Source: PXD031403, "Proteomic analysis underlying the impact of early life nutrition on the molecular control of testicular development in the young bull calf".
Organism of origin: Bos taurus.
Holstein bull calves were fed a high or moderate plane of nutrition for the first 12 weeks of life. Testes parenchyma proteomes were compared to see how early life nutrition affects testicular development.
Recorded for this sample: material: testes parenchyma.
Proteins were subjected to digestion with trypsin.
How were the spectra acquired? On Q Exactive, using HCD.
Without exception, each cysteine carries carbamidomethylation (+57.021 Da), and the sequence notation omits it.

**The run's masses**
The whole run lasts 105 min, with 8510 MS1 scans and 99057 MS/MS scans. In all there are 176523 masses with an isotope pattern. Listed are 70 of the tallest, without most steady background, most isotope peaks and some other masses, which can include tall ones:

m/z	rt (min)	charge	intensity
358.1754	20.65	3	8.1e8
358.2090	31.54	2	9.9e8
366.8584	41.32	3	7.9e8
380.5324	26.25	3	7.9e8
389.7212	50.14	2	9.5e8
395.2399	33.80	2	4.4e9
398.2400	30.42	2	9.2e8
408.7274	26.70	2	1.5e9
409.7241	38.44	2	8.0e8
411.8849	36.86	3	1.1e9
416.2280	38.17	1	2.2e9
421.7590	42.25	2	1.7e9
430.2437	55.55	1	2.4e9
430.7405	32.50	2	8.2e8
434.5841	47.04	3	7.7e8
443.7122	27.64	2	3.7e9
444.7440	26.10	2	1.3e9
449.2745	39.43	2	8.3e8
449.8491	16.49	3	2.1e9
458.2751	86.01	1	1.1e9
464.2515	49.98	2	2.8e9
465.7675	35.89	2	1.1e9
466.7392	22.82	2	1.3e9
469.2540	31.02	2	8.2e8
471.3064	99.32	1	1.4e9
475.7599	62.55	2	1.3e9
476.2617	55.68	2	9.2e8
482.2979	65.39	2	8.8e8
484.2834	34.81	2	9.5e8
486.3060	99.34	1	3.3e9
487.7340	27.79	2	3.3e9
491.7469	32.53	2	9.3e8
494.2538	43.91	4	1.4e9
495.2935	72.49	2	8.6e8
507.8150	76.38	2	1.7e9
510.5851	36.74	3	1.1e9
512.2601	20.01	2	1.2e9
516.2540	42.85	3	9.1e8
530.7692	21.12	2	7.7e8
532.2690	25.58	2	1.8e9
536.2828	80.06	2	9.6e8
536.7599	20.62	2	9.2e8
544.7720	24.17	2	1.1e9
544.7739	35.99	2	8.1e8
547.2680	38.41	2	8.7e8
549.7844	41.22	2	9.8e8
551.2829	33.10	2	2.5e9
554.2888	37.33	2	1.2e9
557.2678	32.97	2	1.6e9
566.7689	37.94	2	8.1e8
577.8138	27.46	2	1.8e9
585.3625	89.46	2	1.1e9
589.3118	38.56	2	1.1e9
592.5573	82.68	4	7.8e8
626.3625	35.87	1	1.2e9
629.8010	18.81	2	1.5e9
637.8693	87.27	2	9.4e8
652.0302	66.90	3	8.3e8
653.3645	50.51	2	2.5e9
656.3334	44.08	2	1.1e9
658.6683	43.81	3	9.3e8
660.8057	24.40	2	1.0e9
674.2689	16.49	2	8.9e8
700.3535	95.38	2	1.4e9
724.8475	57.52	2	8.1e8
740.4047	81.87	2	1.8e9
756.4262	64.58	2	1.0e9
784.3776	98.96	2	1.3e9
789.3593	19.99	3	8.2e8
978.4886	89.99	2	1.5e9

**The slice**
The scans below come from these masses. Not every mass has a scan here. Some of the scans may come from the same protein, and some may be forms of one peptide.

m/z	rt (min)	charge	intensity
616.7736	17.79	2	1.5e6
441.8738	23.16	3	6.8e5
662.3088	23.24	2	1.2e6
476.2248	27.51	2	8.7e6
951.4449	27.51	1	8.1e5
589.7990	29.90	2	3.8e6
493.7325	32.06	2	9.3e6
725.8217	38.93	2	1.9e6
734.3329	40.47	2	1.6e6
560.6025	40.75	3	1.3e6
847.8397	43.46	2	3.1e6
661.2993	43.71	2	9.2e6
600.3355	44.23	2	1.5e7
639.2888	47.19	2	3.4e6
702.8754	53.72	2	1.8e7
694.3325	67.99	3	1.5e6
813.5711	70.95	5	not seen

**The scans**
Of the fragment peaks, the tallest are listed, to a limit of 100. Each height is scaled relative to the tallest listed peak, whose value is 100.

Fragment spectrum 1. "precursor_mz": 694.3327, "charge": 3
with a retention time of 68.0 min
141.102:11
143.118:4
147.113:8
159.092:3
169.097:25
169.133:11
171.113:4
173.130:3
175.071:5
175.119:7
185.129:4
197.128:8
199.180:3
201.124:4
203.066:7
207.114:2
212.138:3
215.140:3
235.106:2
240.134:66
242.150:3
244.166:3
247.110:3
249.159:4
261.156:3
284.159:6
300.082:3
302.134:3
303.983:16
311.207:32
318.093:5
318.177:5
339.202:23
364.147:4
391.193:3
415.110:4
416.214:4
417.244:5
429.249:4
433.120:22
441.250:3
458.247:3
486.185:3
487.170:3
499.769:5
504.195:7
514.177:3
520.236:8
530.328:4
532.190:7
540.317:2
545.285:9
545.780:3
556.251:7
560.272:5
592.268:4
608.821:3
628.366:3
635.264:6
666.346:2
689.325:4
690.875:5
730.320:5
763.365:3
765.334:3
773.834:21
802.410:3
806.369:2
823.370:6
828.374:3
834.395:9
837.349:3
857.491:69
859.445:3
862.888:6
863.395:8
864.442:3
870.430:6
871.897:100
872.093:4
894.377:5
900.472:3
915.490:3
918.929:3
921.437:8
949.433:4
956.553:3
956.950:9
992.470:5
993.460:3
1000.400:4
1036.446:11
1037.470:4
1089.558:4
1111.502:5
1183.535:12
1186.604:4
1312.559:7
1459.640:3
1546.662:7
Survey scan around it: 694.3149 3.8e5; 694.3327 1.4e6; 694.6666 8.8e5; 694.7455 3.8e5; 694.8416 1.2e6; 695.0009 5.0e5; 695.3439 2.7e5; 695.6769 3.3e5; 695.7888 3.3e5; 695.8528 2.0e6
Identified fragments: 175.119 -> y1, 391.193 -> y3, 520.236 -> y4, 635.264 -> y5, 763.365 -> y6, 834.395 -> y7, 949.433 -> y8, 1036.446 -> y9, 1183.535 -> y10, 592.268 -> y10(2+), 1312.559 -> y11, 1459.640 -> y12, 730.320 -> y12(2+), 1546.662 -> y13, 773.834 -> y13(2+), 823.370 -> y14(2+), 871.897 -> y15(2+), 921.437 -> y16(2+), 956.950 -> y17(2+), 992.470 -> y18(2+), 169.097 -> b2, 240.134 -> b3, 339.202 -> b4, 862.888 -> y15-18(2+), 863.395 -> y15-17(2+), 141.102 -> a2, 212.138 -> a3, 311.207 -> a4, 143.118 -> int. AV-28, 169.133 -> int. VP-28, 171.113 -> int. AV, 175.071 -> int. SD-28, 197.128 -> int. VP, 203.066 -> int. SD, 207.114 -> int. SF-28, 235.106 -> int. SF, 242.150 -> int. AAV, 284.159 -> int. PVS, 364.147 -> int. SFE, 560.272 -> int. PVSFE
ID: PAAVPVSFEFSDAKDESER - 99%
Source protein: Microtubule associated protein 1B (MAP1B, A0A3Q1MTY6)

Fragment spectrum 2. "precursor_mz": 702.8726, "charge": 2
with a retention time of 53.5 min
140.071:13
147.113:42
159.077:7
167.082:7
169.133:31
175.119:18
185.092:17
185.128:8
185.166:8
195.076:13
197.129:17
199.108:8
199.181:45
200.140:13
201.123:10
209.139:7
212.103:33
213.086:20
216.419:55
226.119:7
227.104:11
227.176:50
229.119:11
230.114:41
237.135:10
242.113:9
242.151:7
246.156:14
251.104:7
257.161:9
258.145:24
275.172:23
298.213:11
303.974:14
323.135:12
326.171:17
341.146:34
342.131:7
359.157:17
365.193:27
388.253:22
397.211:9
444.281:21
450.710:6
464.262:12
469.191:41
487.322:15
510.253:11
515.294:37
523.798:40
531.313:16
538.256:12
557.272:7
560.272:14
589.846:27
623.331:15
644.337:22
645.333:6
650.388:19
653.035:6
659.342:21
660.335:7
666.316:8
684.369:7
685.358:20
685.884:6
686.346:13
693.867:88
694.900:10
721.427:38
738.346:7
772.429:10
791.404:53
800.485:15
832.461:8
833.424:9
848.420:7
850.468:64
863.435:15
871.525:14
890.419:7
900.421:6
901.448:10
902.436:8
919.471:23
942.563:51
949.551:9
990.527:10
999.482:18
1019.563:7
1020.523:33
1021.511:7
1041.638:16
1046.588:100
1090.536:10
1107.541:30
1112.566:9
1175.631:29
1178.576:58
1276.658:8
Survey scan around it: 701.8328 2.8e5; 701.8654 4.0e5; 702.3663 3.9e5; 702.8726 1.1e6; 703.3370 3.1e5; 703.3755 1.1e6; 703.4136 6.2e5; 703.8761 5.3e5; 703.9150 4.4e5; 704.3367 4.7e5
Identified fragments: 147.113 -> y1, 275.172 -> y2, 388.253 -> y3, 487.322 -> y4, 650.388 -> y5, 721.427 -> y6, 850.468 -> y7, 1046.588 -> y9, 523.798 -> y9(2+), 1175.631 -> y10, 230.114 -> b2, 359.157 -> b3, 257.161 -> y2-18, 258.145 -> y2-17, 832.461 -> y7-18, 212.103 -> b2-18, 213.086 -> b2-17, 341.146 -> b3-18, 342.131 -> b3-17, 538.256 -> b5-17, 666.316 -> b6-18, 999.482 -> b9-18, 1112.566 -> b10-18, 693.867 -> precursor-18(2+), 326.171 -> int. EPV, 397.211 -> int. PVEA, 560.272 -> int. PVEAY, 659.342 -> int. PVEAYV
ID: QTEPVEAYVIQK - 99%
Source protein: Microtubule associated protein 1B (MAP1B, A0A3Q1MTY6)

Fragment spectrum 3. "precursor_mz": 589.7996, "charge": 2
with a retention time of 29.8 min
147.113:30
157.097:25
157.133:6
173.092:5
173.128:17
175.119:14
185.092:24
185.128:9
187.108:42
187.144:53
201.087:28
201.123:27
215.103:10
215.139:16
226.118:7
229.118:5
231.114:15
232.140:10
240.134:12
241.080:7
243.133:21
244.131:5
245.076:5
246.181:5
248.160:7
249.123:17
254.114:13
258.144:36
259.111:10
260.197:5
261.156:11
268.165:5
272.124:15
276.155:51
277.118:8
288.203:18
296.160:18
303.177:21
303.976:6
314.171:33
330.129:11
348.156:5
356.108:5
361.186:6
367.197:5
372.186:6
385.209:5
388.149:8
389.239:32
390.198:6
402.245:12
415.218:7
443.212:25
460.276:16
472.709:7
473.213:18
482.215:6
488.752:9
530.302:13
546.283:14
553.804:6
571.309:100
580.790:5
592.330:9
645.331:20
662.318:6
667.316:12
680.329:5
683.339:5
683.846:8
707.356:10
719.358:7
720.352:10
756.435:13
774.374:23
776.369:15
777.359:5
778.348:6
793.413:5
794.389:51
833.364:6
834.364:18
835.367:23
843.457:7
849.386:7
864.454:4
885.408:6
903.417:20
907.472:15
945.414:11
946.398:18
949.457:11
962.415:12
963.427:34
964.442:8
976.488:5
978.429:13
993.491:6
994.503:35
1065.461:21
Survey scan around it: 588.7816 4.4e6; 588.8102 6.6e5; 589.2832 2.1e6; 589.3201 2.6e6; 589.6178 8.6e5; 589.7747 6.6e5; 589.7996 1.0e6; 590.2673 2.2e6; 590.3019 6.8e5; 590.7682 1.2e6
Identified fragments: 147.113 -> y1, 246.181 -> y2, 592.330 -> y6, 707.356 -> y7, 794.389 -> y8, 907.472 -> y9, 994.503 -> y10, 546.283 -> y11(2+), 185.092 -> b2, 272.124 -> b3, 385.209 -> b4, 777.359 -> y8-17, 976.488 -> y10-18, 488.752 -> y10-18(2+), 254.114 -> b3-18, 367.197 -> b4-18, 157.097 -> a2, 244.131 -> a3, 580.790 -> precursor-18(2+), 240.134 -> int. SAV-18, 258.144 -> int. SAV
ID: SPSLSDSTSAVK - 99%
Source protein: Microtubule associated protein 1B (MAP1B, A0A3Q1MTY6)

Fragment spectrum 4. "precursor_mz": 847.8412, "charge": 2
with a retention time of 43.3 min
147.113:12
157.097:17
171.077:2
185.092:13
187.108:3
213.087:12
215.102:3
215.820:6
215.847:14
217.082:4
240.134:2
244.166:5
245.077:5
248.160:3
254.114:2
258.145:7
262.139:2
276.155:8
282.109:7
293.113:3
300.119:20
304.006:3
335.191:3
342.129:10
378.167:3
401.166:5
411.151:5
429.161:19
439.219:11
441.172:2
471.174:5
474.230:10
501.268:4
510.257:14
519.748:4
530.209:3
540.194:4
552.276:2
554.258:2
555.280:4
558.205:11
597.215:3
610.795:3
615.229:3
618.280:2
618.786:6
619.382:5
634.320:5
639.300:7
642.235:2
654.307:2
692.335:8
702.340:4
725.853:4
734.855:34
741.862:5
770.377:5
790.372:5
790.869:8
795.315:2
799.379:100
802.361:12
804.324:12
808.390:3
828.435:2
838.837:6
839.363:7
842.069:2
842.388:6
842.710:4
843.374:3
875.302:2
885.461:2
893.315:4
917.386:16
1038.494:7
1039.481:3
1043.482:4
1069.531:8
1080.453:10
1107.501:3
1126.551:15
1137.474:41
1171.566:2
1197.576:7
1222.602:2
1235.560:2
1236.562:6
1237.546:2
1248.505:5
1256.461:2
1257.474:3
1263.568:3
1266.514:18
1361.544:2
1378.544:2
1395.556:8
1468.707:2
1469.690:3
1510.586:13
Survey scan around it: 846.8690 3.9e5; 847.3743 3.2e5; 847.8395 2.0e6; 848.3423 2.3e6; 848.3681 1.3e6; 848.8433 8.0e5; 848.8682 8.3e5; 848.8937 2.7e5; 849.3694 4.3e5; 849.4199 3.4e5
Identified fragments: 147.113 -> y1, 276.155 -> y2, 439.219 -> y3, 510.257 -> y4, 639.300 -> y5, 802.361 -> y6, 917.386 -> y7, 1080.453 -> y8, 1137.474 -> y9, 1266.514 -> y10, 1395.556 -> y11, 1510.586 -> y12, 804.324 -> y13(2+), 185.092 -> b2, 300.119 -> b3, 429.161 -> b4, 558.205 -> b5, 615.229 -> b6, 893.315 -> b8, 1256.461 -> b11, 258.145 -> y2-18, 1248.505 -> y10-18, 1378.544 -> y11-17, 795.315 -> y13-18(2+), 282.109 -> b3-18, 411.151 -> b4-18, 540.194 -> b5-18, 597.215 -> b6-18, 875.302 -> b8-18, 157.097 -> a2, 401.166 -> a4, 530.209 -> a5, 838.837 -> precursor-18(2+), 213.087 -> int. PD, 217.082 -> int. DE-28, 245.077 -> int. DE, 293.113 -> int. YE, 342.129 -> int. PDE, 471.174 -> int. PDEE, 1257.474 -> b11 M+1
ID: SPDEEGYDYEAYEK - 99%
Source protein: Microtubule associated protein 1B (MAP1B, A0A3Q1MTY6)

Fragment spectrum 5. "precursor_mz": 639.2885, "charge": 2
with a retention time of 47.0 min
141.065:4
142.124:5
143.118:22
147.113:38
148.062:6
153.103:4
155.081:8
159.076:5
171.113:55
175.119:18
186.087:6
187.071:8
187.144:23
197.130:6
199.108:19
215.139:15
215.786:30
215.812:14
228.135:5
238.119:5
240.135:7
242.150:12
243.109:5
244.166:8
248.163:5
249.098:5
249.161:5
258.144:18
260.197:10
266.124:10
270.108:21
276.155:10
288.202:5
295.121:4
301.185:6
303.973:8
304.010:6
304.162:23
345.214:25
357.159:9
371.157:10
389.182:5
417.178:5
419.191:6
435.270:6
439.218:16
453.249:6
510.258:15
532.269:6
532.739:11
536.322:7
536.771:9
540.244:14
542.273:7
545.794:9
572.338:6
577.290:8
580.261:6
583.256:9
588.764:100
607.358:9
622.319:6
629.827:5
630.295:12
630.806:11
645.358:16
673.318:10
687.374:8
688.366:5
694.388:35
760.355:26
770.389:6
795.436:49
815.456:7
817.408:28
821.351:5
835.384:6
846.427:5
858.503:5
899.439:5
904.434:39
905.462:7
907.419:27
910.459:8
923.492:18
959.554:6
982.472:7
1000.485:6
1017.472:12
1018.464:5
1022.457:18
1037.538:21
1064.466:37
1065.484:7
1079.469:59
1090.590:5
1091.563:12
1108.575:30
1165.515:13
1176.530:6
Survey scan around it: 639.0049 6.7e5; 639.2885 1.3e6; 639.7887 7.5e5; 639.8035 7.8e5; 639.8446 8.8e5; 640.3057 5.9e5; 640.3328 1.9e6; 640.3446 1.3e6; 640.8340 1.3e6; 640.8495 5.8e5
Identified fragments: 147.113 -> y1, 276.155 -> y2, 439.218 -> y3, 510.258 -> y4, 673.318 -> y5, 760.355 -> y6, 907.419 -> y7, 1022.457 -> y8, 1079.469 -> y9, 540.244 -> y9(2+), 1176.530 -> y10, 588.764 -> y10(2+), 199.108 -> b2, 371.157 -> b4, 258.144 -> y2-18, 238.119 -> b3-18, 821.351 -> b8-18, 171.113 -> a2, 228.135 -> a3, 270.108 -> int. PGD, 417.178 -> int. PGDF
ID: TPGDFSYAYEK - 99%
Source protein: Microtubule associated protein 1B (MAP1B, A0A3Q1MTY6)

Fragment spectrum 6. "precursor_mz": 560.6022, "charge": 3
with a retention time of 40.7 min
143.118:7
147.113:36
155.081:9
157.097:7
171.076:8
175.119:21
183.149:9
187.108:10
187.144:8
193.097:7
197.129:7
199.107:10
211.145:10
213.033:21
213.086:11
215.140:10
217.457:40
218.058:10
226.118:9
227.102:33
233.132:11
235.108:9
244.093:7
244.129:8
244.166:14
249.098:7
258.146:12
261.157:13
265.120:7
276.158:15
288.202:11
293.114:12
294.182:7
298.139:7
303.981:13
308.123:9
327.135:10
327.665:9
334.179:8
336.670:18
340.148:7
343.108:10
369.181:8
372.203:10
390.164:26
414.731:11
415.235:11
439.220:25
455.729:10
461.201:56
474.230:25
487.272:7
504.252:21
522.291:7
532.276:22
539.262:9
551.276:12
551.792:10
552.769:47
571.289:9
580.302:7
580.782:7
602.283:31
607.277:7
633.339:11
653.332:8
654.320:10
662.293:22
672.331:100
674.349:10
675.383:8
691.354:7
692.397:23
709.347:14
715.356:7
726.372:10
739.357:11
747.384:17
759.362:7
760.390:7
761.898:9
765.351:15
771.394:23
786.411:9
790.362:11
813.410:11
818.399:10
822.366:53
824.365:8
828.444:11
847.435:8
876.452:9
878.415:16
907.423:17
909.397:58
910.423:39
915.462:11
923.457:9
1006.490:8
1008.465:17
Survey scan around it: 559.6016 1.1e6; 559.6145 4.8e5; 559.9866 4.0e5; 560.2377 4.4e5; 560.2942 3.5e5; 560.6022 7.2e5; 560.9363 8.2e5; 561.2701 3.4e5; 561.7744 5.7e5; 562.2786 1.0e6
Identified fragments: 147.113 -> y1, 276.158 -> y2, 439.220 -> y3, 602.283 -> y4, 765.351 -> y5, 822.366 -> y6, 909.397 -> y7, 1008.465 -> y8, 739.357 -> y12(2+), 672.331 -> b6, 336.670 -> b6(2+), 771.394 -> b7, 915.462 -> b9, 258.146 -> y2-18, 654.320 -> b6-18, 327.665 -> b6-18(2+), 226.118 -> int. VSG-18, 244.129 -> int. VSG, 308.123 -> int. SGY
ID: TTRTPDVSGYYYEK - 99%
Source protein: Microtubule associated protein 1B (MAP1B, A0A3Q1MTY6)

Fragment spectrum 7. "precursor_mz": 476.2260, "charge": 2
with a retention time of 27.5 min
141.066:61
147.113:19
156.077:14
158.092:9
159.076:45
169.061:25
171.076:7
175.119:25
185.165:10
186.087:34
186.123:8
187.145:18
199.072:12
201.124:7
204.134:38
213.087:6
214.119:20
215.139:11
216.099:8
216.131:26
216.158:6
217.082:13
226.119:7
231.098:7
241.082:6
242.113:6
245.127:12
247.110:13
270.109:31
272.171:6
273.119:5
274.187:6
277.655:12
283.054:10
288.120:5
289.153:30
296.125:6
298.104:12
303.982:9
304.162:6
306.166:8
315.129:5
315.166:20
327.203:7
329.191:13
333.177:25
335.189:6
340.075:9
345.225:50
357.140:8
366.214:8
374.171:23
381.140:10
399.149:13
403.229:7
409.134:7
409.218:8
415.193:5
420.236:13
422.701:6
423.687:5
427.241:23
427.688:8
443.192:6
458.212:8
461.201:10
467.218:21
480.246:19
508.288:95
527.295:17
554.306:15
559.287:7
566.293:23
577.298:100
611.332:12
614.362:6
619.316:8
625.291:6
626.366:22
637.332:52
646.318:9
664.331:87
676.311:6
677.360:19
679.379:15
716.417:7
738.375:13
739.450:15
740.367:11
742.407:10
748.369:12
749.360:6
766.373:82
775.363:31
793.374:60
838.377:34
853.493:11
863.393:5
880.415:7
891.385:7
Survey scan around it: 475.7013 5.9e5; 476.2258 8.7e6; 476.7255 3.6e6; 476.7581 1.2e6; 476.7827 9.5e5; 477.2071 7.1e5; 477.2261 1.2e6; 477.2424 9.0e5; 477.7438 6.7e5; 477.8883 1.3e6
Identified fragments: 147.113 -> y1, 204.134 -> y2, 333.177 -> y3, 480.246 -> y4, 577.298 -> y5, 289.153 -> y5(2+), 664.331 -> y6, 793.374 -> y7, 159.076 -> b2, 288.120 -> b3, 186.123 -> y2-18, 315.166 -> y3-18, 559.287 -> y5-18, 646.318 -> y6-18, 775.363 -> y7-18, 141.066 -> b2-18, 270.109 -> b3-18, 357.140 -> b4-18, 467.218 -> precursor-18(2+), 374.171 -> int. PFE, 461.201 -> int. ESPF
ID: GTESPFEGK - 99%
Source protein: Microtubule associated protein 1B (MAP1B, A0A3Q1MTY6)

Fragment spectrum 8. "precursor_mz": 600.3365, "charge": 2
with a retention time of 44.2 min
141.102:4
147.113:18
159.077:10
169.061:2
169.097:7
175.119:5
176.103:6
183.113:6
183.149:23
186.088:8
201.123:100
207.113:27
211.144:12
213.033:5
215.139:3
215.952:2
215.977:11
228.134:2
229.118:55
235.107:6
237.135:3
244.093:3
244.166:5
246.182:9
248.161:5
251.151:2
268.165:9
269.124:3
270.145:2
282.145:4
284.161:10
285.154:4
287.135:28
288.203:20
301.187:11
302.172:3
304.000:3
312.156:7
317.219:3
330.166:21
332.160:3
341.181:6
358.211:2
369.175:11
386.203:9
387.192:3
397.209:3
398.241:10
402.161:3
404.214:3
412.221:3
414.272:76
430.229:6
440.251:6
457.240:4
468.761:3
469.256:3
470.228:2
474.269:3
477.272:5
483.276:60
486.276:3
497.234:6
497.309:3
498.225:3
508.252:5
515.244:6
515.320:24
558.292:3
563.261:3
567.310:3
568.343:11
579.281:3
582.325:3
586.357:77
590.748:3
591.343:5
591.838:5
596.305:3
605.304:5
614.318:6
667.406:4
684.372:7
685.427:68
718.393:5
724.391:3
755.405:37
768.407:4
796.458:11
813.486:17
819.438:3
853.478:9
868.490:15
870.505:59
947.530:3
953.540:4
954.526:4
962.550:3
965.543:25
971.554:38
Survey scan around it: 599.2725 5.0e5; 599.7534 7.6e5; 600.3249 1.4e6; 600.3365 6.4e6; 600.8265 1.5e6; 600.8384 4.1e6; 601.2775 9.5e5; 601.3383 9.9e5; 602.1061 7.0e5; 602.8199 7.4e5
Identified fragments: 147.113 -> y1, 246.182 -> y2, 317.219 -> y3, 414.272 -> y4, 515.320 -> y5, 586.357 -> y6, 685.427 -> y7, 813.486 -> y8, 870.505 -> y9, 971.554 -> y10, 486.276 -> y10(2+), 229.118 -> b2, 330.166 -> b3, 387.192 -> b4, 515.244 -> b5, 614.318 -> b6, 497.309 -> y5-18, 568.343 -> y6-18, 796.458 -> y8-17, 398.241 -> y8-18(2+), 853.478 -> y9-17, 953.540 -> y10-18, 954.526 -> y10-17, 477.272 -> y10-18(2+), 312.156 -> b3-18, 369.175 -> b4-18, 497.234 -> b5-18, 498.225 -> b5-17, 596.305 -> b6-18, 201.123 -> a2, 302.172 -> a3, 141.102 -> int. PA-28, 159.077 -> int. TG, 169.097 -> int. PA, 186.088 -> int. GQ, 215.139 -> int. LT, 228.134 -> int. QV, 268.165 -> int. PAV, 269.124 -> int. TGQ-18, 270.145 -> int. ATP, 285.154 -> int. GQV, 287.135 -> int. TGQ, 341.181 -> int. ATPA, 386.203 -> int. TGQV
ID: DLTGQVATPAVK - 99%
Source protein: Microtubule associated protein 1B (MAP1B, A0A3Q1MTY6)

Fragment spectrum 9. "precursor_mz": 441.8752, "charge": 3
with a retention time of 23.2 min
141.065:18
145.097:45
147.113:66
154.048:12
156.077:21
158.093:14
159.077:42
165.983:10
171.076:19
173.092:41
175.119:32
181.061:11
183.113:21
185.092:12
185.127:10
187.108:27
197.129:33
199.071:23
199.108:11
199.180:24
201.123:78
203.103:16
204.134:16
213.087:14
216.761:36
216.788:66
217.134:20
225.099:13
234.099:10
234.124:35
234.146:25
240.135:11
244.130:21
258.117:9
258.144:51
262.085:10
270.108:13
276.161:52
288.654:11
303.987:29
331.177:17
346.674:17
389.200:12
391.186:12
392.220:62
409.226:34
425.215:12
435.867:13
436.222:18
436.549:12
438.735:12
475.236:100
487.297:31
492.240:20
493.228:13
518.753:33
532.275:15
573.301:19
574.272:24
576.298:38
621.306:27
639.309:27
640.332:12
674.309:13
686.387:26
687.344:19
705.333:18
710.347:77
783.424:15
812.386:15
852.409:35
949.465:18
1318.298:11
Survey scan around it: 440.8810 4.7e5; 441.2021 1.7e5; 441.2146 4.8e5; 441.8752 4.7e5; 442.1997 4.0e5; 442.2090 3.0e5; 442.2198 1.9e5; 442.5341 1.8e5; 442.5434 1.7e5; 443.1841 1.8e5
Compared with scan 7, the neutral mass is about 372.17 Da heavier. Recurring here: scan 7's b2 and y1. Moved by the same mass, divided by the ion's charge: that scan's y2 to 576.298 (y5 here), y3 to 705.333 (y6 here), y4 to 852.409 (y7 here), y5 to 949.465 (y8 here), y5(2+) to 475.236 (y8(2+) here).
Identified fragments: 147.113 -> y1, 276.161 -> y2, 391.186 -> y3, 576.298 -> y5, 288.654 -> y5(2+), 705.333 -> y6, 852.409 -> y7, 949.465 -> y8, 475.236 -> y8(2+), 518.753 -> y9(2+), 159.077 -> b2, 258.144 -> y2-18, 574.272 -> y10-18(2+), 141.065 -> b2-18, 270.108 -> b3-18, 435.867 -> precursor-18(3+)
ID: GTESPFEGKDEK - 99%
Source protein: Microtubule associated protein 1B (MAP1B, A0A3Q1MTY6)

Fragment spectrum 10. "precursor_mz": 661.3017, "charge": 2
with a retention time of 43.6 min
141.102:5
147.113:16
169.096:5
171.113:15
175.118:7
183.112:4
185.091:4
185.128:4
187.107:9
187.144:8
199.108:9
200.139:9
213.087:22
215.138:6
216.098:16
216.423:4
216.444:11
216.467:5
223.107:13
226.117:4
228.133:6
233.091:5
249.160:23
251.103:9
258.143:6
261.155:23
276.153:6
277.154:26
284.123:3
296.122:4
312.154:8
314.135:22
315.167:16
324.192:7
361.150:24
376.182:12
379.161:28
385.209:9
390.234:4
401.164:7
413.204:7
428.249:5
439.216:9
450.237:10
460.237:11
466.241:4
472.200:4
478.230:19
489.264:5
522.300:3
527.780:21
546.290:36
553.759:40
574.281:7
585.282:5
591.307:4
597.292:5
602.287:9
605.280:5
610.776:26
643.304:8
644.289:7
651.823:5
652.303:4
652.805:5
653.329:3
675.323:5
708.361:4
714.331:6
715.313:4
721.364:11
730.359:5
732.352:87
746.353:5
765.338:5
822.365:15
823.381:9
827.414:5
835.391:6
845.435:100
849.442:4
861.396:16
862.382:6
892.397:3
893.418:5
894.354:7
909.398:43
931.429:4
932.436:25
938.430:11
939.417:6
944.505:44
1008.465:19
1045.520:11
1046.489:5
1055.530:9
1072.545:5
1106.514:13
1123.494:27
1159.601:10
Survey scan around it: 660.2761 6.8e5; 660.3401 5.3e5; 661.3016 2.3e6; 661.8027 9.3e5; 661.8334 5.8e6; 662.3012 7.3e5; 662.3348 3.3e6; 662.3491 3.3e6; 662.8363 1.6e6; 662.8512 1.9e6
Relative to scan 6, this peptide measures about 358.20 Da lighter. Shared peaks include that scan's y1, y2, y3, y4, y5, y6, y7 and y8. Shifted by that mass: scan 6's b6 to 314.135 (b3 here), b7 to 413.204 (b4 here).
Identified fragments: 147.113 -> y1, 276.153 -> y2, 439.216 -> y3, 602.287 -> y4, 765.338 -> y5, 822.365 -> y6, 909.398 -> y7, 1008.465 -> y8, 1123.494 -> y9, 610.776 -> y10(2+), 199.108 -> b2, 314.135 -> b3, 413.204 -> b4, 258.143 -> y2-18, 296.122 -> b3-18, 171.113 -> a2, 385.209 -> a4, 652.303 -> precursor-18(2+), 652.805 -> precursor-18(2+) M+1
ID: TPDVSGYYYEK - 99%
Source protein: Microtubule associated protein 1B (MAP1B, A0A3Q1MTY6)
Further peaks fit a co-eluting peptide: YSQVLANGLDNK (2+), giving 251.103 -> b2, 261.155 -> y2, 376.182 -> y3, 379.161 -> b3, 478.230 -> b4, 489.264 -> y4, 546.290 -> y5

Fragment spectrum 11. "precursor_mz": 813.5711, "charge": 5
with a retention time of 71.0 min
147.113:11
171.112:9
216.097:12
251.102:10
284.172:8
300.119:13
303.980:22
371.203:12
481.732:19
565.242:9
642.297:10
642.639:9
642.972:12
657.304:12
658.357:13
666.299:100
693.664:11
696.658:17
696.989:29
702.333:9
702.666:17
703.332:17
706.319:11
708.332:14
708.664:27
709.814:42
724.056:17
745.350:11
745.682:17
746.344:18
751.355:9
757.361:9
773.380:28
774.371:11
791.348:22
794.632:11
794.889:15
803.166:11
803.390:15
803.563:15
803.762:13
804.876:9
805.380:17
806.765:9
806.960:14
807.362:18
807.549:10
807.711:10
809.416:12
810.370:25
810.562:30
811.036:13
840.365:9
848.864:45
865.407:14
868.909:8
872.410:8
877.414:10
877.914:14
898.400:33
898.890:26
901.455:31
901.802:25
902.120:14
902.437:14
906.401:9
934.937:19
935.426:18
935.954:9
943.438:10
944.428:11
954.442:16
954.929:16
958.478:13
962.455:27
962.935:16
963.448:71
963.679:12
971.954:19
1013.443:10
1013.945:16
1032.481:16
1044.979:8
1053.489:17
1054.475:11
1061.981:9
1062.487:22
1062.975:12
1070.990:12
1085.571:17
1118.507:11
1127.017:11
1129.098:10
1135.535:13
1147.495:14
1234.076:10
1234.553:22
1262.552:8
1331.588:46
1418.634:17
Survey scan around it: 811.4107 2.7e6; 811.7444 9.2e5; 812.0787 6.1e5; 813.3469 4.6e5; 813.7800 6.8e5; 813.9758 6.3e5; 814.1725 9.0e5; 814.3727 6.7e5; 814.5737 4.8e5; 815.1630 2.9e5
Identified fragments: 147.113 -> y1, 284.172 -> y2, 371.203 -> y3, 658.357 -> y6, 773.380 -> y7, 901.455 -> y8, 1032.481 -> y9, 1147.495 -> y10, 1234.553 -> y11, 1331.588 -> y12, 666.299 -> y12(2+), 1418.634 -> y13, 709.814 -> y13(2+), 791.348 -> y14(2+), 848.864 -> y15(2+), 898.400 -> y16(2+), 1013.443 -> y18(2+), 1061.981 -> y19(2+), 1262.552 -> y23(2+), 565.242 -> y10-18(2+), 657.304 -> y12-18(2+), 962.455 -> b19-18(2+), 962.935 -> b19-17(2+), 300.119 -> int. SPD, 1013.945 -> y18(2+) M+1
ID: [-17.0265]-QSPDHPTVGAGM[+15.9949]LHITENGPTEVDYSPSDMQDSSLSHK - 90%
Source protein: Microtubule associated protein 1B (MAP1B, A0A3Q1MTY6)

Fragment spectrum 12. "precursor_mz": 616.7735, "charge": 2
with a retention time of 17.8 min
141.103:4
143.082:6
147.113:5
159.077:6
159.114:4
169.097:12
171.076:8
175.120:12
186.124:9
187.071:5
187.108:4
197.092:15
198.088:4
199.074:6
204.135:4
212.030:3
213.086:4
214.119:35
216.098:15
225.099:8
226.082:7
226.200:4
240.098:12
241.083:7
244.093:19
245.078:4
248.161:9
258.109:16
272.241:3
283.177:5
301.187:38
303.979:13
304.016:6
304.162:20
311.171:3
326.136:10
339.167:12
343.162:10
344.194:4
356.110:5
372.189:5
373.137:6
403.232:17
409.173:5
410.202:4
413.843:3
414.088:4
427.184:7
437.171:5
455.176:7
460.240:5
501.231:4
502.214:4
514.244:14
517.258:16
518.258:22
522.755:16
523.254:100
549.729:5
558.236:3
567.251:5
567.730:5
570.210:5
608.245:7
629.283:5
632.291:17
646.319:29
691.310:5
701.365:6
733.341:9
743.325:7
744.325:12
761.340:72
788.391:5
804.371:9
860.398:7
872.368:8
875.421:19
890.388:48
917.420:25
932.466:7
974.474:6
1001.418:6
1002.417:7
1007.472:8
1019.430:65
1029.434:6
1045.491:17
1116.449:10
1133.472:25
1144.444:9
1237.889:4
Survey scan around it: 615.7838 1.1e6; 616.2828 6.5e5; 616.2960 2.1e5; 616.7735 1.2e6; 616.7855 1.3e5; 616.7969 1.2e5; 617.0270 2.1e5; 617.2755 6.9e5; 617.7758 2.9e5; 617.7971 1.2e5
Identified fragments: 175.120 -> y1, 304.162 -> y2, 403.232 -> y3, 518.258 -> y4, 646.319 -> y5, 761.340 -> y6, 890.388 -> y7, 1019.430 -> y8, 1133.472 -> y9, 214.119 -> b2, 343.162 -> b3, 501.231 -> y4-17, 744.325 -> y6-17, 1001.418 -> y8-18, 1116.449 -> y9-17, 558.236 -> y9-18(2+), 197.092 -> b2-17, 326.136 -> b3-17, 455.176 -> b4-17, 570.210 -> b5-17, 186.124 -> a2, 216.098 -> int. NE-28, 226.082 -> int. NE-18, 244.093 -> int. NE, 245.078 -> int. ED, 373.137 -> int. NEE, 1002.417 -> y8-18 M+1
ID: VNEEDQDVER - 99%
Source protein: ATP-binding cassette sub-family B member 6 (ABCB6, A5D7P7)

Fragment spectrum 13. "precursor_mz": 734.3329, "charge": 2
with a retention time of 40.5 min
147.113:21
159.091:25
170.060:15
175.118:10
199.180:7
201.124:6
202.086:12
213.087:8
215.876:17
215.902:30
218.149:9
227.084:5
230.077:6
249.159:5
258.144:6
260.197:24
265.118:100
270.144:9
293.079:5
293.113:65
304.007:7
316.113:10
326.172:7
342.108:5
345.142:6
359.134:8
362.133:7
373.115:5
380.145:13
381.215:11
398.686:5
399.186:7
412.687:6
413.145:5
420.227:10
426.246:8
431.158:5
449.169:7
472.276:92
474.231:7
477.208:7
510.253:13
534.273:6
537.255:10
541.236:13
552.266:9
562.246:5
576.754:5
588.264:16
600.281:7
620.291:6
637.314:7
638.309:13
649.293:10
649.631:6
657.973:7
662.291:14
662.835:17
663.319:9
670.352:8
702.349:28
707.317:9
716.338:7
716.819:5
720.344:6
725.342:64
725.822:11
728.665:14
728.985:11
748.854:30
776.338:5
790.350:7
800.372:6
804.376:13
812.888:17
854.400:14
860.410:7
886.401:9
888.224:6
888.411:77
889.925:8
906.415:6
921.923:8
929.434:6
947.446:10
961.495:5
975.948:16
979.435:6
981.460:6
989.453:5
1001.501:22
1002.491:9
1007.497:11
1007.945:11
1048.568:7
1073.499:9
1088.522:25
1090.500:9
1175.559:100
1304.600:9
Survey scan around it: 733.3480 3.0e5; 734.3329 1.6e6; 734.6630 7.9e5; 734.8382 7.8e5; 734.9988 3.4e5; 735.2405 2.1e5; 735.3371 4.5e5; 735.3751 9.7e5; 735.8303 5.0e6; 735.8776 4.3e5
Identified fragments: 147.113 -> y1, 218.149 -> y2, 381.215 -> y3, 510.253 -> y4, 638.309 -> y5, 725.342 -> y6, 888.411 -> y7, 1001.501 -> y8, 1088.522 -> y9, 1175.559 -> y10, 1304.600 -> y11, 293.113 -> b2, 380.145 -> b3, 201.124 -> y2-17, 362.133 -> b3-18, 449.169 -> b4-18, 562.246 -> b5-18, 265.118 -> a2, 725.822 -> precursor-17(2+), 345.142 -> int. SQE
ID: YESSLYSQEYAK - 99%
Source protein: Microtubule associated protein 1B (MAP1B, A0A3Q1MTY6)

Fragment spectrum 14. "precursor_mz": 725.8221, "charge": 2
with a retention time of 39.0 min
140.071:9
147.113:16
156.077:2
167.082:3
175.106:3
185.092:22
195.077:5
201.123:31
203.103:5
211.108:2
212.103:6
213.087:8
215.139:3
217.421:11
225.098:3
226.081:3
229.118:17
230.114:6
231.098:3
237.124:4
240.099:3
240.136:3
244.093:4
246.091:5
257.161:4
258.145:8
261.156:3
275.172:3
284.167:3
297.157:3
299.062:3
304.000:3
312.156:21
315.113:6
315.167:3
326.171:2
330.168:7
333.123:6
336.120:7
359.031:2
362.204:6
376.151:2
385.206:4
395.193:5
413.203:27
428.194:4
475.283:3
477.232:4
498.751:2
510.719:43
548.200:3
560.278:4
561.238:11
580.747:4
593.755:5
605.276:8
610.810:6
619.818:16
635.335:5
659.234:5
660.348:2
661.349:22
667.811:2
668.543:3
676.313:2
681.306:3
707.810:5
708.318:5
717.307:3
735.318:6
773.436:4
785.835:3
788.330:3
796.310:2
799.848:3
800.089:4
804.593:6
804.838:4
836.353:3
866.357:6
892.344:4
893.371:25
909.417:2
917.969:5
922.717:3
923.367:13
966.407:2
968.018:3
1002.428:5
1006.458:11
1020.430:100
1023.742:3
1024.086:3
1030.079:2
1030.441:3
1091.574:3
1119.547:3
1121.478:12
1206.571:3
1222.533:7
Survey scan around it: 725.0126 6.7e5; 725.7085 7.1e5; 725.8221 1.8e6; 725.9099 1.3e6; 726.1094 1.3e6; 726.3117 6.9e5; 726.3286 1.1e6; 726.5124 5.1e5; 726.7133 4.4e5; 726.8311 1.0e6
Identified fragments: 147.113 -> y1, 261.156 -> y3, 362.204 -> y4, 477.232 -> y5, 735.318 -> y7, 866.357 -> y8, 1020.430 -> y10, 510.719 -> y10(2+), 1121.478 -> y11, 561.238 -> y11(2+), 1222.533 -> y12, 229.118 -> b2, 330.168 -> b3, 1002.428 -> y10-18, 211.108 -> b2-18, 312.156 -> b3-18, 413.203 -> b4-18, 201.123 -> a2, 717.307 -> precursor-17(2+), 175.106 -> int. TT-28, 185.092 -> int. TT-18, 203.103 -> int. TT, 215.139 -> int. LT, 659.234 -> int. PGMEED
ID: DLTTPGMEEDTGGK - 99%
Source protein: Microtubule associated protein 1B (MAP1B, A0A3Q1MTY6)
Further peaks fit a co-eluting peptide: MNSLLGCAPHQHS (2+), giving 246.091 -> b2, 333.123 -> b3, 605.276 -> y5, 676.313 -> y6, 836.353 -> y7, 893.371 -> y8, 1006.458 -> y9, 1206.571 -> y11

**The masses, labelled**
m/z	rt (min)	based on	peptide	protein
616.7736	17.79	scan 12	VNEEDQDVER	ABCB6
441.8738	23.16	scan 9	GTESPFEGKDEK	MAP1B
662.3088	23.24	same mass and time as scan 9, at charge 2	GTESPFEGKDEK	MAP1B
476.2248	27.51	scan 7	GTESPFEGK	MAP1B
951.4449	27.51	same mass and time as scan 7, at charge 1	GTESPFEGK	MAP1B
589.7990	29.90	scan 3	SPSLSDSTSAVK	MAP1B
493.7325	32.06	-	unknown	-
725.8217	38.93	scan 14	DLTTPGMEEDTGGK	MAP1B
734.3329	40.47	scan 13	YESSLYSQEYAK	MAP1B
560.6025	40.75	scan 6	TTRTPDVSGYYYEK	MAP1B
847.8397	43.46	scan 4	SPDEEGYDYEAYEK	MAP1B
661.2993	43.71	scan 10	TPDVSGYYYEK	MAP1B
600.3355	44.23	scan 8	DLTGQVATPAVK	MAP1B
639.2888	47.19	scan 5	TPGDFSYAYEK	MAP1B
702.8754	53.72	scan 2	QTEPVEAYVIQK	MAP1B
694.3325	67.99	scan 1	PAAVPVSFEFSDAKDESER	MAP1B
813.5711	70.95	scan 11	[-17.0265]-QSPDHPTVGAGM[+15.9949]LHITENGPTEVDYSPSDMQDSSLSHK	MAP1B

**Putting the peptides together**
- Scans 1, 2, 3, 4, 5, 6, 7, 8, 9, 10, 11, 13 and 14: 13 peptides of Microtubule associated protein 1B (MAP1B, A0A3Q1MTY6). These scans cover residues 520-531, 866-877, 1157-1168, 1350-1368, 1418-1429, 1660-1697, 1792-1803, 1845-1869 and 1876-1903 of its 2463 residues.